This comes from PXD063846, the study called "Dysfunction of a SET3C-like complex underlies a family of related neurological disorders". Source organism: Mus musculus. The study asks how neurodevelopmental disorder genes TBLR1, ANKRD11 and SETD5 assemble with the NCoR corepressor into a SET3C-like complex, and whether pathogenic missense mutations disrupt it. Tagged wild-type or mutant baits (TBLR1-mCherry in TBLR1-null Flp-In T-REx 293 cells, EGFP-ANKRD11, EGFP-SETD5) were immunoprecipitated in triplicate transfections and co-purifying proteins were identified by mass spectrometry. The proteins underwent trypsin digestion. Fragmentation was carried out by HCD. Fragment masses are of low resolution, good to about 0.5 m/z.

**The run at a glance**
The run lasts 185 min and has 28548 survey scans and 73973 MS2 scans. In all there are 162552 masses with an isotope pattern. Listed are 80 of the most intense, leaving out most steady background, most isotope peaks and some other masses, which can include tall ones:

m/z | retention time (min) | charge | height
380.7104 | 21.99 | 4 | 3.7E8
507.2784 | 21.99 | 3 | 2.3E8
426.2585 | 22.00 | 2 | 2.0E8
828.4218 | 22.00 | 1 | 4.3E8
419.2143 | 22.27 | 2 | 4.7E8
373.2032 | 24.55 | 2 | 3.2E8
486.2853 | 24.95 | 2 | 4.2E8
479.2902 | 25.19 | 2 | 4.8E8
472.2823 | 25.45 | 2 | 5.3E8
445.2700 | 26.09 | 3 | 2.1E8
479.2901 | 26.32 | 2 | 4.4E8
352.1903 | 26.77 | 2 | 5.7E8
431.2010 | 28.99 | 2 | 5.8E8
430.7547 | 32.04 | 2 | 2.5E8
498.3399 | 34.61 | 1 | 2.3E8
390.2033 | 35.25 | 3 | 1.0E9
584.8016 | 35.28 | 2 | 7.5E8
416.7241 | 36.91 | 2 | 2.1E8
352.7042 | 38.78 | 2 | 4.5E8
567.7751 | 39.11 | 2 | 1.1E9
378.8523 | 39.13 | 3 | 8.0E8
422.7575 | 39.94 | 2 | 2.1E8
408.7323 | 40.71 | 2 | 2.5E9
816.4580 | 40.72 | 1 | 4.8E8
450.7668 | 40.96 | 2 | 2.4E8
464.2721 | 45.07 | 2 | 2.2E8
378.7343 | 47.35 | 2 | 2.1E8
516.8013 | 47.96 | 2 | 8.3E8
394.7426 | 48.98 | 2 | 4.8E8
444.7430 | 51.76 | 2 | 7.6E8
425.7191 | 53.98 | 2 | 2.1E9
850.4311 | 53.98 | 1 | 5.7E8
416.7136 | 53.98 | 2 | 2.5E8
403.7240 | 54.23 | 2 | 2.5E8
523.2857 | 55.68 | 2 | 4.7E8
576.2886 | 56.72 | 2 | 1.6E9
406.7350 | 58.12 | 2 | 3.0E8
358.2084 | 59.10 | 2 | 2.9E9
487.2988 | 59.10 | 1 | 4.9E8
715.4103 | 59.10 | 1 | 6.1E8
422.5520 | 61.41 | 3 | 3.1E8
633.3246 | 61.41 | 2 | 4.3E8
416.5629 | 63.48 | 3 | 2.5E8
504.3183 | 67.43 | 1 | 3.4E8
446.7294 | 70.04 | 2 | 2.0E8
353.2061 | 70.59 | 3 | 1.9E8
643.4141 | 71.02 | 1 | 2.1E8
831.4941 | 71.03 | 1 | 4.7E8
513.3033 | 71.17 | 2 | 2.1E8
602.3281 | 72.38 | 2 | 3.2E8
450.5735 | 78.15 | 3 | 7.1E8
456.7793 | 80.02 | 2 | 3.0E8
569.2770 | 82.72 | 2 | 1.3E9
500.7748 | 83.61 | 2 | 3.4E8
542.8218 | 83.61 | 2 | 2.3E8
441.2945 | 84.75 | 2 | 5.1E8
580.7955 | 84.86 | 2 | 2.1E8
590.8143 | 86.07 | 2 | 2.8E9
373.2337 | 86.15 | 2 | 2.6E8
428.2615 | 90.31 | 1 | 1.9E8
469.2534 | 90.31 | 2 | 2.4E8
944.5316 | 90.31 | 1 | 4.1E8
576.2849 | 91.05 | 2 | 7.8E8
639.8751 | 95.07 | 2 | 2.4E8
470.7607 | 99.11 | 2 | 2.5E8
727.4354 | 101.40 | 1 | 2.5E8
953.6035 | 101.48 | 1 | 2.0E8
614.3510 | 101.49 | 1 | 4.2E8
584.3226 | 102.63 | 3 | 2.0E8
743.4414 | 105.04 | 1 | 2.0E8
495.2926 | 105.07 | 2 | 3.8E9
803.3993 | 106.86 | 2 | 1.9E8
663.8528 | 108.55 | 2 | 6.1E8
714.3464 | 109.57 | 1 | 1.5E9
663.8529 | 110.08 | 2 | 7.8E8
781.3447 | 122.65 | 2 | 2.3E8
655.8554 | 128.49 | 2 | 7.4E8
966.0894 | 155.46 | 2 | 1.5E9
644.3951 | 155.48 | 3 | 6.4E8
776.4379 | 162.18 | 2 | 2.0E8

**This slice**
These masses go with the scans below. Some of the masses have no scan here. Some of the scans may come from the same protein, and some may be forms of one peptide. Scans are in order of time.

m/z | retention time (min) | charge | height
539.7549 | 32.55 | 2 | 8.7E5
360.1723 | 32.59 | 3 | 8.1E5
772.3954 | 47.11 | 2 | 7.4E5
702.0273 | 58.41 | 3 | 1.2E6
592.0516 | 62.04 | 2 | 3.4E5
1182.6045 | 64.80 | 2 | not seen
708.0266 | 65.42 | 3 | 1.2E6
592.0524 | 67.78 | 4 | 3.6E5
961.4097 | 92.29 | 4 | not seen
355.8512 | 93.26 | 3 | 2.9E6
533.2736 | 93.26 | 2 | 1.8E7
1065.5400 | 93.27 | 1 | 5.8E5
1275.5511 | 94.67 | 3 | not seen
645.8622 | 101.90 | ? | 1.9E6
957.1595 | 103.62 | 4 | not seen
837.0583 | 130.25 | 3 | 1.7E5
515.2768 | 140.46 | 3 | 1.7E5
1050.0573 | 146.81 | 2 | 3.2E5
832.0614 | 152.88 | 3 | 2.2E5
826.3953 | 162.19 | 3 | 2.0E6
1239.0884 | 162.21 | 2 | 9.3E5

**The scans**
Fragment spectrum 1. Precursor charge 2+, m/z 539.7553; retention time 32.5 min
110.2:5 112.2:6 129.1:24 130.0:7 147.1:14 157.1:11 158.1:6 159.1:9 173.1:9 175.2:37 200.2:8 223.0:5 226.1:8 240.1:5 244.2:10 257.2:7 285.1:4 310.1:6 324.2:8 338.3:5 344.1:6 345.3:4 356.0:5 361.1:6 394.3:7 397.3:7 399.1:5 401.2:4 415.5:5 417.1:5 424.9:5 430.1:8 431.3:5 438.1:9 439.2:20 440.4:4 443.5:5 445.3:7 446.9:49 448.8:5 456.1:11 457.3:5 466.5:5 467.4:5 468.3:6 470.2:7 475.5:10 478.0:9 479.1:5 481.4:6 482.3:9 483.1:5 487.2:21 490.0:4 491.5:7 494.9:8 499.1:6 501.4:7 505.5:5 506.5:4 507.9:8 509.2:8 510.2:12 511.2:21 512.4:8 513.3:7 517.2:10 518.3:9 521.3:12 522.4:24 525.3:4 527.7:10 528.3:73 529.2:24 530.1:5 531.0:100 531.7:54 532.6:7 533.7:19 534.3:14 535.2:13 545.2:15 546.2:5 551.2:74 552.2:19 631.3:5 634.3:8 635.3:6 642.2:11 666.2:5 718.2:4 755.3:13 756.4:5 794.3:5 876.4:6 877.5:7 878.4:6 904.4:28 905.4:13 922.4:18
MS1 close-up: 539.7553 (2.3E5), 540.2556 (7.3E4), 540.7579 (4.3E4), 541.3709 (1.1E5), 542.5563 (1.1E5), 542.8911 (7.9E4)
Shortlist:
  RGAAGDW(kyn)GER	90%
Ions assigned:
129.1,a1
157.1,y1-H2O
175.2,y1
257.2,a3
285.1,b3
361.1,y3
510.2,b6-H2O
511.2,b6-NH3
512.4,b6-NH3 isotope
528.3,b6
529.2,b6 isotope
531.0,parent-H2O++
531.7,parent-NH3++
534.3,y4-NH3
551.2,y4
552.2,y4 isotope
666.2,y5
794.3,y7
876.4,a9
904.4,b9
922.4,y9

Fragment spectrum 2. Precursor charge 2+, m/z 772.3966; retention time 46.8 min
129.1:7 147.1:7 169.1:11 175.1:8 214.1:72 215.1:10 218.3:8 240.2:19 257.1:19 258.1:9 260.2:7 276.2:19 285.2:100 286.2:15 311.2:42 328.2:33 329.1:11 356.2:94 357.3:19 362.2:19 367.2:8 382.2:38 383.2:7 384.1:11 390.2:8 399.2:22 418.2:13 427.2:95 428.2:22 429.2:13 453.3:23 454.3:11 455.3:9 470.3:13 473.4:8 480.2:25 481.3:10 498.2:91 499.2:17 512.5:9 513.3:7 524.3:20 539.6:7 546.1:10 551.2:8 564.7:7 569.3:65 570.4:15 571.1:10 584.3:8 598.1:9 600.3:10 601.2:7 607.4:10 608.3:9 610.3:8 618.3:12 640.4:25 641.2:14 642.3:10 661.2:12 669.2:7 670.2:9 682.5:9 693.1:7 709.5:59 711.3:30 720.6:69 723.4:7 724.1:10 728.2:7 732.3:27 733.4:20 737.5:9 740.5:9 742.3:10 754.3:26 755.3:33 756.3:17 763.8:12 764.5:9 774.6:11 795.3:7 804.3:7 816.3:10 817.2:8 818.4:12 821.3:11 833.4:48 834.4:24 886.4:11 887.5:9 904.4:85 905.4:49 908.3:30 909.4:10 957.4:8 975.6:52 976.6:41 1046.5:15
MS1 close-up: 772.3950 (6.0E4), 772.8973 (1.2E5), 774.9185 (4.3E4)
Shortlist:
  AAAAAAAAAATNQQGSAK	99%
Protein: F-box-like/WD repeat-containing protein TBL1XR1 (Tbl1xr1, Q8BHJ5)
Ions assigned:
129.1,y1-H2O
147.1,y1
214.1,b3
257.1,a4
285.2,b4
328.2,a5
356.2,b5
357.3,b5 isotope
362.2,y4
399.2,a6
427.2,b6
428.2,b6 isotope
470.3,a7
480.2,b7-H2O
481.3,b7-H2O isotope
498.2,b7
499.2,b7 isotope
551.2,b8-H2O
569.3,b8
570.4,b8 isotope
600.3,y6-H2O
618.3,y6
640.4,b9
711.3,b10
732.3,y7
833.4,y8
834.4,y8 isotope
886.4,y9-H2O
904.4,y9
905.4,y9 isotope
957.4,y10-H2O
975.6,y10
976.6,y10 isotope
1046.5,y11

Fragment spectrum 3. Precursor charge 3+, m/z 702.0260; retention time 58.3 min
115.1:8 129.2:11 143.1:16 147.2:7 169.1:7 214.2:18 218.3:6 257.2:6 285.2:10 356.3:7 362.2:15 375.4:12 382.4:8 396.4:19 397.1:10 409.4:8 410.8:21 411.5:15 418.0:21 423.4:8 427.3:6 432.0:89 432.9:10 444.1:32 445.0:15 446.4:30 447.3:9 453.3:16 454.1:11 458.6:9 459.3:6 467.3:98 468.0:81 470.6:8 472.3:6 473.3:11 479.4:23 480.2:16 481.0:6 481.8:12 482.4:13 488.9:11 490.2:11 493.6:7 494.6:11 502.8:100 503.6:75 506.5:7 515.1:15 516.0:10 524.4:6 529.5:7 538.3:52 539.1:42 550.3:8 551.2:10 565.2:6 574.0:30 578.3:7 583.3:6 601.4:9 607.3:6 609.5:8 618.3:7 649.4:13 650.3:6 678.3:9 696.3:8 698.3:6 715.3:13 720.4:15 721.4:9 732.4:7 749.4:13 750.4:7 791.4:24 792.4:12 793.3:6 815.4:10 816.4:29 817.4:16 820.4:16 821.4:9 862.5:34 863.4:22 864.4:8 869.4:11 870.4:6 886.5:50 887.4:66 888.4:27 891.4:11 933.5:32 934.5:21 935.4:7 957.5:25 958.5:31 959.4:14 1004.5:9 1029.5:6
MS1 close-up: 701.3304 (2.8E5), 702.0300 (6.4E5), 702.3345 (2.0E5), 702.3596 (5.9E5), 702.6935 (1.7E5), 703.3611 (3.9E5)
Shortlist: no peptide assigned

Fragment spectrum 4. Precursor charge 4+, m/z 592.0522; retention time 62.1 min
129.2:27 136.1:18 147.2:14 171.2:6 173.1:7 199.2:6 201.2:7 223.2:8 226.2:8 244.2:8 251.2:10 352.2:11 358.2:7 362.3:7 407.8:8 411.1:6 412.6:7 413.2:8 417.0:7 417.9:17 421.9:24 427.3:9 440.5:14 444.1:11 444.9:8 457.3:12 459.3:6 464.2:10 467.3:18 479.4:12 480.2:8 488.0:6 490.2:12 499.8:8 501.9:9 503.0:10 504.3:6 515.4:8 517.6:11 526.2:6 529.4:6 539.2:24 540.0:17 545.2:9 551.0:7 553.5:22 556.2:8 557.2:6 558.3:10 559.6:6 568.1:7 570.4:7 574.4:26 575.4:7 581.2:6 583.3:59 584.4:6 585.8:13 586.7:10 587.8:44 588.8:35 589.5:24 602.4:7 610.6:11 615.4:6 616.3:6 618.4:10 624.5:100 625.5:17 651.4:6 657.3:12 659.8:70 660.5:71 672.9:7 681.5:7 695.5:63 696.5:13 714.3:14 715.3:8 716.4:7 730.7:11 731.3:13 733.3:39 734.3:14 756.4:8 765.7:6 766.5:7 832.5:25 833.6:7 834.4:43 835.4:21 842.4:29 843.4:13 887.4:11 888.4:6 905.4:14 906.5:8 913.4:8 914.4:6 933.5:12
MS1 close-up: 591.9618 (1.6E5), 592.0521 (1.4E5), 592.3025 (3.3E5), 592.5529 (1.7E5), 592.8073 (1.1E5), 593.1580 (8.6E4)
Compared with scan 2, the neutral mass is about 821.40 Da heavier. Shared peaks include that scan's y1, y4 and y6.
Shortlist:
  DKLAQQHAAAAAAAAAATN(deam)QQGSAK	80%
  DKLAQQHAAAAAAAAAATNQ(deam)QGSAK	15%
Positional isomers that this scan does not fully resolve.
Protein: F-box-like/WD repeat-containing protein TBL1XR1 (Tbl1xr1, Q8BHJ5)
Ions assigned for the leading candidate:
129.2,y1-H2O
147.2,y1
201.2,y2-NH3
226.2,b2-H2O
244.2,b2
362.3,y4
417.9,y8++
490.2,y5
553.5,b11++
556.2,b5
583.3,b19+++
587.8,parent-H2O++++
618.4,y6
624.5,b13++
659.8,b14++
695.5,b15++
733.3,y7
734.3,y7 isotope
766.5,b17++
834.4,y8
835.4,y8 isotope
887.4,y9-H2O
905.4,y9 or y20++

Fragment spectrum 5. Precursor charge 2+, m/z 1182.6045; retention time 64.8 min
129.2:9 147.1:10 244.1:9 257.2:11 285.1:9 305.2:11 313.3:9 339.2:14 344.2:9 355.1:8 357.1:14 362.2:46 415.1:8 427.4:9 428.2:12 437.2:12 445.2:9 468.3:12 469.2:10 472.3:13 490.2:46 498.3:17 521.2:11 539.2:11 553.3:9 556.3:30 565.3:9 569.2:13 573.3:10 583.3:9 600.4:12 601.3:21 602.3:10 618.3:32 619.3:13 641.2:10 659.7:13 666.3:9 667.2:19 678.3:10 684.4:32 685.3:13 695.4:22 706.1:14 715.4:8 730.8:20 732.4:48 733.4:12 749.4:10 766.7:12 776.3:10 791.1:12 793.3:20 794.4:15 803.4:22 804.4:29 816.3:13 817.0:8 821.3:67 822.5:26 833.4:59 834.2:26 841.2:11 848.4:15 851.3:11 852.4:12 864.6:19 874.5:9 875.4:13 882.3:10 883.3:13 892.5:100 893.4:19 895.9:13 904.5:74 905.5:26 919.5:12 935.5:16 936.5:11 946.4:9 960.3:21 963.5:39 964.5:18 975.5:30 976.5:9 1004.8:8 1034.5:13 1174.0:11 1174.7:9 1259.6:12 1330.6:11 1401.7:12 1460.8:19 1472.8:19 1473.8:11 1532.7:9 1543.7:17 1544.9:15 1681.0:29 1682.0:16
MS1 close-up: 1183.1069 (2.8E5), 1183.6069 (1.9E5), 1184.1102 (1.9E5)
Compared with scan 2, the neutral mass is about 820.42 Da heavier. The peaks in common include that scan's y1, y4, y6, y7, y8, y9 and y10. Moved by the same mass: that scan's b3 to 1034.5 (b10 here), b9 to 1460.8 (b16 here).
Shortlist:
  DKLAQQHAAAAAAAAAATNQQGSAK	99%
Protein: F-box-like/WD repeat-containing protein TBL1XR1 (Tbl1xr1, Q8BHJ5)
Ions assigned:
129.2,y1-H2O
147.1,y1
244.1,b2
305.2,y3
339.2,b3-H2O
344.2,y4-H2O
357.1,b3
362.2,y4
428.2,b4
472.3,y5-H2O
490.2,y5
539.2,b5-NH3
556.3,b5
601.3,y6-NH3
602.3,y6-NH3 isotope
618.3,y6
619.3,y6 isotope
666.3,b6-H2O
667.2,b6-NH3
684.4,b6
685.3,b6 isotope
732.4,y7
733.4,y7 isotope
803.4,b7-H2O
804.4,b7-NH3
816.3,y8-NH3
821.3,b7
822.5,b7 isotope
833.4,y8
834.2,y8 isotope
874.5,b8-H2O
875.4,b8-NH3
892.5,b8
893.4,b8 isotope
904.5,y9
905.5,y9 isotope
935.5,a9
946.4,b9-NH3
963.5,b9
964.5,b9 isotope
975.5,y10
976.5,y10 isotope
1034.5,b10
1259.6,y14
1330.6,y15
1401.7,y16
1460.8,b16
1472.8,y17
1473.8,y17 isotope
1543.7,y18
1544.9,y18 isotope

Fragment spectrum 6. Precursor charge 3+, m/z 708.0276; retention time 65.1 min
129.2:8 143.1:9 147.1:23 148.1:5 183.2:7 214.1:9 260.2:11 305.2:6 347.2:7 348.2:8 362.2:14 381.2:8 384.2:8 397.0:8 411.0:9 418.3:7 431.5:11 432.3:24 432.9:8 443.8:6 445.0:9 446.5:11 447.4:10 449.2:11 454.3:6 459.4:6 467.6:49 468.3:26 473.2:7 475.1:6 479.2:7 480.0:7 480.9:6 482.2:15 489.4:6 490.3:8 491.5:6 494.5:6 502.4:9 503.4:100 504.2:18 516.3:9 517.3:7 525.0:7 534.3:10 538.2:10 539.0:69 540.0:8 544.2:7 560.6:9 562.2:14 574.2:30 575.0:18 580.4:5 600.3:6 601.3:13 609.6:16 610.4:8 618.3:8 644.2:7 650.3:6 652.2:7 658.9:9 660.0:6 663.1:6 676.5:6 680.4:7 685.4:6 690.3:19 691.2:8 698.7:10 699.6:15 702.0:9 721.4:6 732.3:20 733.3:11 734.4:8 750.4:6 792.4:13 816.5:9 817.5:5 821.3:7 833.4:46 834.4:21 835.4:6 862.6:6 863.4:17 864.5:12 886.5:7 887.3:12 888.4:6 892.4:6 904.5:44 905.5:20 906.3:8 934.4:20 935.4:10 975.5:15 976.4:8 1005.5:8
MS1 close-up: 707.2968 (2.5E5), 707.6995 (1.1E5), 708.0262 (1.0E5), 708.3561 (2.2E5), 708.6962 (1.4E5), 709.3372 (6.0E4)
Against scan 5, this peptide measures about 242.13 Da lighter. Shared peaks include scan 5's y3, y4, y5, y6, y7, y8, y9 and y10. Shifted by that mass: scan 5's b8 to 650.3 (b6 here), b9 to 721.4 (b7 here), b10 to 792.4 (b8 here).
Shortlist:
  LAQQ(deam)HAAAAAAAAAATNQQGSAK	75%
  LAQ(deam)QHAAAAAAAAAATNQQGSAK	20%
Positional isomers that this scan does not fully resolve.
Protein: F-box-like/WD repeat-containing protein TBL1XR1 (Tbl1xr1, Q8BHJ5)
Ions assigned for the leading candidate:
147.1,y1
305.2,y3
362.2,y4
432.3,b9++
467.6,b10++
473.2,y5-NH3
490.3,y5
503.4,b11++
539.0,b12++
574.2,b13++
600.3,y6-H2O
618.3,y6
650.3,b6
721.4,b7
732.3,y7
733.3,y7 isotope
792.4,b8
833.4,y8
834.4,y8 isotope
863.4,b9
864.5,b9 isotope
886.5,y9-H2O
904.5,y9
934.4,b10
935.4,b10 isotope
975.5,y10
976.4,y10 isotope
1005.5,b11

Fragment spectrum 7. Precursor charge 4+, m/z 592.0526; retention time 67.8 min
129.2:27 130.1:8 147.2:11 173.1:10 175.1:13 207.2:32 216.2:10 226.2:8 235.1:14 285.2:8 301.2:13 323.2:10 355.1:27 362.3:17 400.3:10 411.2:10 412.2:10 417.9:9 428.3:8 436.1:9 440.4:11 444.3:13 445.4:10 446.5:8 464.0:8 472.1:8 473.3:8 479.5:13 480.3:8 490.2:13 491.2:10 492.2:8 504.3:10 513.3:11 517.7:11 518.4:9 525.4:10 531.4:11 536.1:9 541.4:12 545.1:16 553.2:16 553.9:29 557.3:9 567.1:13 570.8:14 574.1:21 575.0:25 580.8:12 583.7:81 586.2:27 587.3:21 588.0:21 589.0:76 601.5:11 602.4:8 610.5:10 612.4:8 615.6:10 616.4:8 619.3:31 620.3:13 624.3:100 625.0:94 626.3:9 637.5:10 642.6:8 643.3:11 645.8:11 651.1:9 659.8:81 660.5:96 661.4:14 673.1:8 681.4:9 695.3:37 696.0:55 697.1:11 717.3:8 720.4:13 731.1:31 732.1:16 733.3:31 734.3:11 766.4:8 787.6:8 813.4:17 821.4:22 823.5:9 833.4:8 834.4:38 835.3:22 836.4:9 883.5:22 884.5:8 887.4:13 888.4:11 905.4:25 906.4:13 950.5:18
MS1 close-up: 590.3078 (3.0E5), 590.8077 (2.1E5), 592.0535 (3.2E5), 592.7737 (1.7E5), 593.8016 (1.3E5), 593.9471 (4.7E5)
Relative to scan 5, this peptide measures about 0.99 Da heavier. Shared peaks include that scan's b4, b7, y1, y4 and y5.
Shortlist:
  DKLAQQHAAAAAAAAAATNQ(deam)QGSAK	55%
  DKLAQQHAAAAAAAAAATNQQ(deam)GSAK	30%
  DKLAQQHAAAAAAAAAATN(deam)QQGSAK	10%
Positional isomers that this scan does not fully resolve.
Protein: F-box-like/WD repeat-containing protein TBL1XR1 (Tbl1xr1, Q8BHJ5)
Ions assigned for the leading candidate:
147.2,y1
226.2,b2-H2O
362.3,y4
428.3,b4
490.2,y5
517.7,b10++
589.0,b12++
619.3,y6
620.3,y6 isotope
624.3,b13++
659.8,b14++
695.3,b15++
731.1,b16++
733.3,y7
734.3,y7 isotope
766.4,b17++
821.4,b7
834.4,y8
835.3,y8 isotope
887.4,y9-H2O
905.4,y9
906.4,y9 isotope

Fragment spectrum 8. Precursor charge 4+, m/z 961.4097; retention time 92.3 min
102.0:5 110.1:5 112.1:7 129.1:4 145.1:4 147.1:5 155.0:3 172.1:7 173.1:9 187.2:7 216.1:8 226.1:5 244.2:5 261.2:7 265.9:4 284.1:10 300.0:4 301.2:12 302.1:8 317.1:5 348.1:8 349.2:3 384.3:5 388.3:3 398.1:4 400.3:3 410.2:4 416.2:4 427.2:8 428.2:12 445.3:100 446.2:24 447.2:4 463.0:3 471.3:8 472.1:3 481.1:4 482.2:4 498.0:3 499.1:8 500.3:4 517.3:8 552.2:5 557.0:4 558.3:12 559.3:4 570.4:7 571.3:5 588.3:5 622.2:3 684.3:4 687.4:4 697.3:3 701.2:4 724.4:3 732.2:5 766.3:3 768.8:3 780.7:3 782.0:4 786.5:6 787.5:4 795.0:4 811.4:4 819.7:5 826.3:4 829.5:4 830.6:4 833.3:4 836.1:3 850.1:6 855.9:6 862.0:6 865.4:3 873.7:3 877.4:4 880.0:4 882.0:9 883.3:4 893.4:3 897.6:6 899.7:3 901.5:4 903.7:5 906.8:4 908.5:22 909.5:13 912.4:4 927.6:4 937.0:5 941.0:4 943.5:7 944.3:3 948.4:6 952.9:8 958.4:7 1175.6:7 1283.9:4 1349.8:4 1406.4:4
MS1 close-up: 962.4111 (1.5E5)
Shortlist:
  N(deam)GENTANGEENGAHTIANNHTDMM(ox)EVDGDVEIPSNK as its M+1 isotope	80%
  NGEN(deam)TANGEENGAHTIANNHTDMM(ox)EVDGDVEIPSNK as its M+1 isotope	5%
Protein: F-box-like/WD repeat-containing protein TBL1XR1 (Tbl1xr1, Q8BHJ5)
Ions assigned for the leading candidate:
110.1,H immonium
129.1,y1-H2O
145.1,a2
147.1,y1
155.0,b2-H2O
173.1,b2
244.2,y2-NH3
261.2,y2
284.1,b3-H2O
348.1,y3
398.1,b4-H2O
416.2,b4
427.2,y4-H2O
428.2,y4-NH3
445.3,y4
446.2,y4 isotope
499.1,b5-H2O
500.3,b5-H2O isotope
517.3,b5
558.3,y5
559.3,y5 isotope
588.3,b6
684.3,b7-H2O
687.4,y6
786.5,y7
787.5,y7 isotope
901.5,y8

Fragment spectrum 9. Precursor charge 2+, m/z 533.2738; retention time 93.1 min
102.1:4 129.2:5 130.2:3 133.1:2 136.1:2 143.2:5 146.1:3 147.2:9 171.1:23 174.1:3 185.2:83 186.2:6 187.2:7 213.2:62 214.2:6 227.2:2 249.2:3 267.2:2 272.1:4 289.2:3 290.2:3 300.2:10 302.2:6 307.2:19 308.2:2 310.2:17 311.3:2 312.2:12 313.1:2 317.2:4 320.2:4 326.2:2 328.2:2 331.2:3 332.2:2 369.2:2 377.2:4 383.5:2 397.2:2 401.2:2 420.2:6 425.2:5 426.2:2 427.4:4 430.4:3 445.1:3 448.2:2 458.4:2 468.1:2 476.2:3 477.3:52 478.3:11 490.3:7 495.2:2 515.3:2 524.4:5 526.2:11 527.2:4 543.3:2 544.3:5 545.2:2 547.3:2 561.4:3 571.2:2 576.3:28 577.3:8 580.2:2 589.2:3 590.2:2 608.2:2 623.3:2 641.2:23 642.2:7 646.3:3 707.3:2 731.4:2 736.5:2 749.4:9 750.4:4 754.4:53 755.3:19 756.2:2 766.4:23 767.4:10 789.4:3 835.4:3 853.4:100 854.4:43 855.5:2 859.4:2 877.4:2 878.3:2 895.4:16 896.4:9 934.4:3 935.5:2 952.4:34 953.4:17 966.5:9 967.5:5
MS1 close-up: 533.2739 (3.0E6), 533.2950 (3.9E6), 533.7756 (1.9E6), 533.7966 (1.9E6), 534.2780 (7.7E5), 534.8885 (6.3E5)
Shortlist:
  LGEW(kyn)VGLC(cam)K	90%
Protein: Small ribosomal subunit protein eS12 (Rps12, P63323)
Ions assigned:
129.2,y1-H2O
143.2,a2
147.2,y1
171.1,b2
272.1,a3
300.2,b3
307.2,y2
420.2,y3
448.2,y7++
477.3,y4
478.3,y4 isotope
490.3,b4
576.3,y5
577.3,y5 isotope
589.2,b5
590.2,b5 isotope
646.3,b6
749.4,y6-NH3
750.4,y6-NH3 isotope
766.4,y6
767.4,y6 isotope
877.4,y7-H2O
895.4,y7
896.4,y7 isotope
934.4,y8-H2O
952.4,y8
953.4,y8 isotope

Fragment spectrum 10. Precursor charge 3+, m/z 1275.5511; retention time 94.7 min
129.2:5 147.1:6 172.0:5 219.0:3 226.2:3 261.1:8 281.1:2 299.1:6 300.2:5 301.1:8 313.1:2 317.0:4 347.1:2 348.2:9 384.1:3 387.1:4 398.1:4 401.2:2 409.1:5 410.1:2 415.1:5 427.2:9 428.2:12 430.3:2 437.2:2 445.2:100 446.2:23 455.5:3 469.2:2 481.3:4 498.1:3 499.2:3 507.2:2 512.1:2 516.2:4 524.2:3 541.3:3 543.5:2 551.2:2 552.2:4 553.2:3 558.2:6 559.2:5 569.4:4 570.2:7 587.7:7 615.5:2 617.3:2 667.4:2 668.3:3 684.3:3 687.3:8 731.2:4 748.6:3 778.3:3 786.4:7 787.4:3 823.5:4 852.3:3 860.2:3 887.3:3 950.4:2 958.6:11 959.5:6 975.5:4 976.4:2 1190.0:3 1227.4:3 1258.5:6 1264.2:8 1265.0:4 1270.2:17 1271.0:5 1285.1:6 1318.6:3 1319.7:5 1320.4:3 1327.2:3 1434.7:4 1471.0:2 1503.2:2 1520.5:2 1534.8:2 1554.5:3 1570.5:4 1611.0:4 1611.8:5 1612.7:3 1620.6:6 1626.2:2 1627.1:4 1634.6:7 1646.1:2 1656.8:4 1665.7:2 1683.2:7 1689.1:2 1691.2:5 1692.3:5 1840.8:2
Shortlist:
  NGENTANGEENGAHTIANNHTDMMEVDGDVEIPSNK	99%
Protein: F-box-like/WD repeat-containing protein TBL1XR1 (Tbl1xr1, Q8BHJ5)
Ions assigned:
147.1,y1
172.0,b2
261.1,y2
301.1,b3
348.2,y3
415.1,b4
427.2,y4-H2O
428.2,y4-NH3
445.2,y4
446.2,y4 isotope
499.2,b5-NH3
516.2,b5
570.2,b6-NH3
684.3,b7-NH3
687.3,y6
786.4,y7
787.4,y7 isotope
887.3,b9
958.6,y9
959.5,y9 isotope
1258.5,b13
1319.7,y24++
1327.2,b25++

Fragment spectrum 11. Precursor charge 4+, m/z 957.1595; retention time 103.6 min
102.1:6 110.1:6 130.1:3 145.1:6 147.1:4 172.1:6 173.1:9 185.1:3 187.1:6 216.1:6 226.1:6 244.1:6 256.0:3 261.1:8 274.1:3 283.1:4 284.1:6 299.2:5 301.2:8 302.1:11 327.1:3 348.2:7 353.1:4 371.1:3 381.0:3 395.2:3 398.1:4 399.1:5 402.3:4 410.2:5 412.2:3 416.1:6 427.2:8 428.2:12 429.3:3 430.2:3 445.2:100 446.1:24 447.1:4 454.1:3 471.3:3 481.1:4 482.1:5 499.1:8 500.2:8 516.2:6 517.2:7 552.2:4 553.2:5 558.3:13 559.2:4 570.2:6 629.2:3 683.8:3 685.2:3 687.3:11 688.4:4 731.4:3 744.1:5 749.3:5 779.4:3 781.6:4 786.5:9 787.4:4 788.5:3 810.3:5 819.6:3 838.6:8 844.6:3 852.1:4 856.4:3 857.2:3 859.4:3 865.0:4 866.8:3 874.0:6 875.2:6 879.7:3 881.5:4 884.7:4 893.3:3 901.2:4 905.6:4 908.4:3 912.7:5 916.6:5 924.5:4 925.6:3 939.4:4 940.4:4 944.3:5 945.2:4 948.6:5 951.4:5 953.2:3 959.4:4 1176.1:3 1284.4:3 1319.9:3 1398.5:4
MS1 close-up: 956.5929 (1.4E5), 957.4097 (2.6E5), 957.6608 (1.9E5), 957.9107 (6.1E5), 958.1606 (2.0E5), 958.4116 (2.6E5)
Compared with scan 10, this peptide measures about 0.98 Da heavier. Shared peaks include scan 10's y1, y2, y3, y4, y6 and y7.
Shortlist:
  N(deam)GENTANGEENGAHTIANNHTDMMEVDGDVEIPSNK	65%
  NGEN(deam)TANGEENGAHTIANNHTDMMEVDGDVEIPSNK	15%
Positional isomers that this scan does not fully resolve.
Protein: F-box-like/WD repeat-containing protein TBL1XR1 (Tbl1xr1, Q8BHJ5), if the peptide is right
Ions assigned for the leading candidate:
110.1,H immonium
130.1,y1-NH3
145.1,a2
147.1,y1
173.1,b2
244.1,y2-NH3
261.1,y2
274.1,a3
284.1,b3-H2O
302.1,b3
348.2,y3
398.1,b4-H2O
399.1,b4-NH3
416.1,b4
427.2,y4-H2O
428.2,y4-NH3
429.3,y4-NH3 isotope
445.2,y4
446.1,y4 isotope
499.1,b5-H2O
500.2,b5-NH3
517.2,b5
558.3,y5
559.2,y5 isotope
570.2,b6-H2O
687.3,y6
688.4,y6 isotope
786.5,y7
787.4,y7 isotope

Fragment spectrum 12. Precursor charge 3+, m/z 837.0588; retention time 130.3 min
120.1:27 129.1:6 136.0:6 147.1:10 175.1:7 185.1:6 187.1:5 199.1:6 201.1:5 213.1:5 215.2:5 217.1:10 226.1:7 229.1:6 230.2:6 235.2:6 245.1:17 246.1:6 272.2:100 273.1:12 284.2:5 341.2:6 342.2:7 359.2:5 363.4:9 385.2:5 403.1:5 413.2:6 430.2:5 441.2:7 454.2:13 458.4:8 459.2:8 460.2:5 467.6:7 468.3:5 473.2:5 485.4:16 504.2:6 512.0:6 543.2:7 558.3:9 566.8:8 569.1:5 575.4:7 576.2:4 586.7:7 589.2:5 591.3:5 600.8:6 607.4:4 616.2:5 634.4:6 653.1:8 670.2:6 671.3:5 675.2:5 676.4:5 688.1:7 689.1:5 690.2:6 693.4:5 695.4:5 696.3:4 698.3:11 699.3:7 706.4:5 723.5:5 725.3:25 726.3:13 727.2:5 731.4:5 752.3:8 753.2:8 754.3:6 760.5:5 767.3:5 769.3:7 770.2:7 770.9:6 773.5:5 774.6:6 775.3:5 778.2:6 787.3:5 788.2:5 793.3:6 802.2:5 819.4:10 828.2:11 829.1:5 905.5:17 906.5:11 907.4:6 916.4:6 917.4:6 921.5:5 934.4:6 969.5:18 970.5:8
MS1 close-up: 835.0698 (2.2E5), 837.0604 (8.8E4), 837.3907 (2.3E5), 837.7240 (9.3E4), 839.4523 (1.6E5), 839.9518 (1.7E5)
Shortlist:
  QTEVETVM(ox)SEVSGFPM(ox)PQLDPR	99%
Ions assigned:
120.1,F immonium
175.1,y1
272.2,y2
359.2,b3
363.4,y6++
485.4,y8++
725.3,y6
726.3,y6 isotope
787.3,b7
819.4,b15++
934.4,b8
969.5,y8
970.5,y8 isotope

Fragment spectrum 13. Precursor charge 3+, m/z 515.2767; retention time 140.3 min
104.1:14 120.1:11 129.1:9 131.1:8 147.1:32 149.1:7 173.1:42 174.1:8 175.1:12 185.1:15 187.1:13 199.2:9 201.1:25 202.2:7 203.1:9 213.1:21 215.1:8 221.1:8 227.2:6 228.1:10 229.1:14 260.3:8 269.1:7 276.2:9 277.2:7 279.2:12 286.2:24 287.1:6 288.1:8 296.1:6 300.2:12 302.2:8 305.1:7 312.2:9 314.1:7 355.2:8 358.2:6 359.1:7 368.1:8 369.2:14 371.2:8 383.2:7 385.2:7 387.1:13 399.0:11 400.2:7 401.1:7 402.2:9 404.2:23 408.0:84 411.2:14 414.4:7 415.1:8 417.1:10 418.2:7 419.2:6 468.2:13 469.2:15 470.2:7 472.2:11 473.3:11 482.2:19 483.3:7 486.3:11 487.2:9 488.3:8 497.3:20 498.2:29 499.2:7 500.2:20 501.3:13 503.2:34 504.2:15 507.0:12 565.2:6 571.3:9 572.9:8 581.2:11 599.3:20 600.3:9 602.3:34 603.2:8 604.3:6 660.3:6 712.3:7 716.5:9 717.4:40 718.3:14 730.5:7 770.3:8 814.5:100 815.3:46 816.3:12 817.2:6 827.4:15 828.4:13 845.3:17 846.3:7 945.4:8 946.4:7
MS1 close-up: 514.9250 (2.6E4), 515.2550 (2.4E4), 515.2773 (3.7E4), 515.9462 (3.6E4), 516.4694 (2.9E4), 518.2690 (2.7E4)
Shortlist:
  SLIDAVMPDVVQTR	99%
Protein: F-box-like/WD repeat-containing protein TBL1XR1 (Tbl1xr1, Q8BHJ5) (or a close relative)
Ions assigned:
104.1,M immonium
173.1,a2
175.1,y1
201.1,b2
276.2,y2
286.2,a3
314.1,b3
404.2,y3
408.0,y7++
411.2,b4-H2O
472.2,b9++ or a5
473.3,y8++
482.2,b5-H2O
483.3,b5-H2O isotope
486.3,y4-NH3
500.2,b5
503.2,y4
504.2,y4 isotope
599.3,b6
600.3,b6 isotope
602.3,y5
603.2,y5 isotope
712.3,b7-H2O
717.4,y6
718.3,y6 isotope
730.5,b7
814.5,y7
815.3,y7 isotope
827.4,b8
945.4,y8

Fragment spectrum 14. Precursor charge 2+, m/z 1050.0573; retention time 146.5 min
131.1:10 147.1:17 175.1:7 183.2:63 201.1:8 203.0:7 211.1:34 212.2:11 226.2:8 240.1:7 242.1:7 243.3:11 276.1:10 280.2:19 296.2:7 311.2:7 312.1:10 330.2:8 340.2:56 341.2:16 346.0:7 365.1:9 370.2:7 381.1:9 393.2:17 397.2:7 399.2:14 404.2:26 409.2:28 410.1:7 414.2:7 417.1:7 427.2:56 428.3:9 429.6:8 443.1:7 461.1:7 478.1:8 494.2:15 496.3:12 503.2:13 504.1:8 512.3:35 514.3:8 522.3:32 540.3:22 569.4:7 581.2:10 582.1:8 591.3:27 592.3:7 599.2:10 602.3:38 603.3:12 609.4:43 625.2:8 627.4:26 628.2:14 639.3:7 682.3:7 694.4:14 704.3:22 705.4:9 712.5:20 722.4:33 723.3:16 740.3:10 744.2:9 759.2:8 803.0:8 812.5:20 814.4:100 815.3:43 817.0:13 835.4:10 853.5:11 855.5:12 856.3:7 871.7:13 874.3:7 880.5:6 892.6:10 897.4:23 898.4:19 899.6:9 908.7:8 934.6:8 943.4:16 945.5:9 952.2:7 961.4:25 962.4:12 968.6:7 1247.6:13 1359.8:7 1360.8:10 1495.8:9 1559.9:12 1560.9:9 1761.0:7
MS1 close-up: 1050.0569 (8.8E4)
Relative to scan 13, the neutral mass is about 555.29 Da heavier. Shared peaks include scan 13's y1, y2, y3, y4, y5 and y7.
Shortlist:
  PIESLSLIDAVM(ox)PDVVQTR	99%
Protein: F-box-like/WD repeat-containing protein TBL1XR1 (Tbl1xr1, Q8BHJ5) (or a close relative)
Ions assigned:
175.1,y1
183.2,a2
211.1,b2
276.1,y2
312.1,a3
340.2,b3
399.2,a4
404.2,y3
409.2,b4-H2O
410.1,b4-H2O isotope
427.2,b4
428.3,b4 isotope
503.2,y4
512.3,a5
522.3,b5-H2O
540.3,b5
602.3,y5
603.3,y5 isotope
609.4,b6-H2O
627.4,b6
628.2,b6 isotope
722.4,b7-H2O
723.3,b7-H2O isotope
740.3,b7
814.4,y7
815.3,y7 isotope
835.4,b8-H2O
853.5,b8
880.5,y16++
943.4,y8-H2O
945.5,y17++
961.4,y8
962.4,y8 isotope
968.6,b9
1359.8,y12
1559.9,y14
1560.9,y14 isotope

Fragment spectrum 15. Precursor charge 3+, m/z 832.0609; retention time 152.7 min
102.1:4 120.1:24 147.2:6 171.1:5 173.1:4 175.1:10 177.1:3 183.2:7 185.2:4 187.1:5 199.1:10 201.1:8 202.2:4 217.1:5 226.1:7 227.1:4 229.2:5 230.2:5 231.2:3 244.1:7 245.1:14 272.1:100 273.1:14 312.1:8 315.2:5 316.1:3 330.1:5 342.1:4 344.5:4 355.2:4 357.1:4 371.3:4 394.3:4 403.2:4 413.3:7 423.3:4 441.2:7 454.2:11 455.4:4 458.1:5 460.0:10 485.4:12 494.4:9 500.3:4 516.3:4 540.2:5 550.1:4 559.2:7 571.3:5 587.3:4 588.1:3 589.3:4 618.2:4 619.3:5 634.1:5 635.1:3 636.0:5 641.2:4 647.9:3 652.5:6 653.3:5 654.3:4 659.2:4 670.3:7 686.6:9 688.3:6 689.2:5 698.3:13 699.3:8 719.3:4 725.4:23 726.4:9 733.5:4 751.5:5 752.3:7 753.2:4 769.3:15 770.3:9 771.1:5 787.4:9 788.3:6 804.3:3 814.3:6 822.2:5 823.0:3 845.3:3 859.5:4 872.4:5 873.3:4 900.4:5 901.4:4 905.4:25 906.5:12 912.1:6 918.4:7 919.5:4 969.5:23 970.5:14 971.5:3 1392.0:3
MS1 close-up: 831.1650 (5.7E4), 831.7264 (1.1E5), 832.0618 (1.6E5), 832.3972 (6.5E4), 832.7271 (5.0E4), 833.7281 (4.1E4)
Shortlist:
  QTEVETVMSEVSGFPM(ox)PQLDPR as its M+1 isotope	99%
Ions assigned:
120.1,F immonium
175.1,y1
230.2,b2
272.1,y2
342.1,b3-NH3
441.2,b4-NH3
485.4,y8++
500.3,y4
587.3,b5
670.3,b6-H2O
688.3,b6
725.4,y6
726.4,y6 isotope
769.3,b7-H2O
770.3,b7-H2O isotope
787.4,b7
872.4,y7
873.3,y7 isotope
900.4,b8-H2O
918.4,b8
919.5,b8 isotope
969.5,y8
970.5,y8 isotope

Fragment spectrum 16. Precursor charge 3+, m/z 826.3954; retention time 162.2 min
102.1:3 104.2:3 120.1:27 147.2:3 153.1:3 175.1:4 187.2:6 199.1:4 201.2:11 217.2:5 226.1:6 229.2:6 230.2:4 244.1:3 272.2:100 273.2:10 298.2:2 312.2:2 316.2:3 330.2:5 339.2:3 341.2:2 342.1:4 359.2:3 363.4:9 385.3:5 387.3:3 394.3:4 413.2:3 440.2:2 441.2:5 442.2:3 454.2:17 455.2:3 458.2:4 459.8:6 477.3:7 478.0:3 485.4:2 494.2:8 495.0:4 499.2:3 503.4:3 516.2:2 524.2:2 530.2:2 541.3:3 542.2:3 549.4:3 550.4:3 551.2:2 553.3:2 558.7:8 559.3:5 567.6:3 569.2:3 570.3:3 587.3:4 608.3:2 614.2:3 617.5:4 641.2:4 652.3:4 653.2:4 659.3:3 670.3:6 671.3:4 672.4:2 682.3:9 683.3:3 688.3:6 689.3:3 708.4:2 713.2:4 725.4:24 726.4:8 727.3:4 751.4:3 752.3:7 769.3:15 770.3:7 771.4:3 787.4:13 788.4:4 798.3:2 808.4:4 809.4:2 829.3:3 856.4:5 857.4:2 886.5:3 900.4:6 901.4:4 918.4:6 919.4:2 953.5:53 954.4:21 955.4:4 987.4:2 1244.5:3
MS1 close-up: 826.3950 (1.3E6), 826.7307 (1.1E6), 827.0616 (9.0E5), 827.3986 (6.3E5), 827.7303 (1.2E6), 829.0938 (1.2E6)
Relative to scan 12, the neutral mass is about 31.99 Da lighter. Recurring here: that scan's b3, b7, y1, y2, y6 and y6++.
Shortlist:
  QTEVETVMSEVSGFPMPQLDPR	99%
Ions assigned:
120.1,F immonium
175.1,y1
272.2,y2
341.2,b3-H2O
342.1,b3-NH3
359.2,b3
363.4,y6++
440.2,b4-H2O
441.2,b4-NH3
458.2,b4
569.2,b5-H2O
587.3,b5
670.3,b6-H2O
688.3,b6
708.4,y6-NH3
725.4,y6
726.4,y6 isotope
769.3,b7-H2O
787.4,b7
788.4,b7 isotope
856.4,y7
857.4,y7 isotope
900.4,b8-H2O
918.4,b8
919.4,b8 isotope
953.5,y8
954.4,y8 isotope
1244.5,y11

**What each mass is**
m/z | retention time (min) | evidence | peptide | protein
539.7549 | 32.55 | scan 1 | RGAAGDW(kyn)GER | -
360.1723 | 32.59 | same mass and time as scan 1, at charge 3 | RGAAGDW(kyn)GER | -
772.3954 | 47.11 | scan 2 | AAAAAAAAAATNQQGSAK | Tbl1xr1
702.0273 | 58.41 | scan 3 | unknown | -
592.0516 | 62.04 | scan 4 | DKLAQQHAAAAAAAAAATN(deam)QQGSAK (site uncertain) | Tbl1xr1
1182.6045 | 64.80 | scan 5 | DKLAQQHAAAAAAAAAATNQQGSAK | Tbl1xr1
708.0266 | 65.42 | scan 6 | LAQQ(deam)HAAAAAAAAAATNQQGSAK (site uncertain) | Tbl1xr1
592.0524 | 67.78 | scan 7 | DKLAQQHAAAAAAAAAATNQ(deam)QGSAK (site uncertain) | Tbl1xr1
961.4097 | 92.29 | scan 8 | N(deam)GENTANGEENGAHTIANNHTDMM(ox)EVDGDVEIPSNK as its M+1 isotope (uncertain) | Tbl1xr1
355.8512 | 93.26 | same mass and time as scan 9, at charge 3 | LGEW(kyn)VGLC(cam)K | Rps12
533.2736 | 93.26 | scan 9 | LGEW(kyn)VGLC(cam)K | Rps12
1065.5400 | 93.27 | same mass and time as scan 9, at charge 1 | LGEW(kyn)VGLC(cam)K | Rps12
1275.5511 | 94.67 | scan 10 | NGENTANGEENGAHTIANNHTDMMEVDGDVEIPSNK | Tbl1xr1
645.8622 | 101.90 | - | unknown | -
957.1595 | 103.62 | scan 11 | N(deam)GENTANGEENGAHTIANNHTDMMEVDGDVEIPSNK (uncertain) | Tbl1xr1, if the peptide is right
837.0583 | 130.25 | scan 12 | QTEVETVM(ox)SEVSGFPM(ox)PQLDPR | -
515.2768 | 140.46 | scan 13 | SLIDAVMPDVVQTR | Tbl1xr1 (or a close relative)
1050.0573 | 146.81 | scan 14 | PIESLSLIDAVM(ox)PDVVQTR | Tbl1xr1 (or a close relative)
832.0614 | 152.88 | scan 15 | QTEVETVMSEVSGFPM(ox)PQLDPR as its M+1 isotope | -
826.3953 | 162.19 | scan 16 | QTEVETVMSEVSGFPMPQLDPR | -
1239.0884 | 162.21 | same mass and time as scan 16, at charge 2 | QTEVETVMSEVSGFPMPQLDPR | -

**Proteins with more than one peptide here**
- Scans 2, 4, 5, 6, 7, 8, 10, 13 and 14: 6 peptides of F-box-like/WD repeat-containing protein TBL1XR1 (Tbl1xr1, Q8BHJ5). These scans cover residues 77-95 and 101-161 of its 514 residues. 2 of the peptides could also come from a close relative. Scan 11 may belong here too.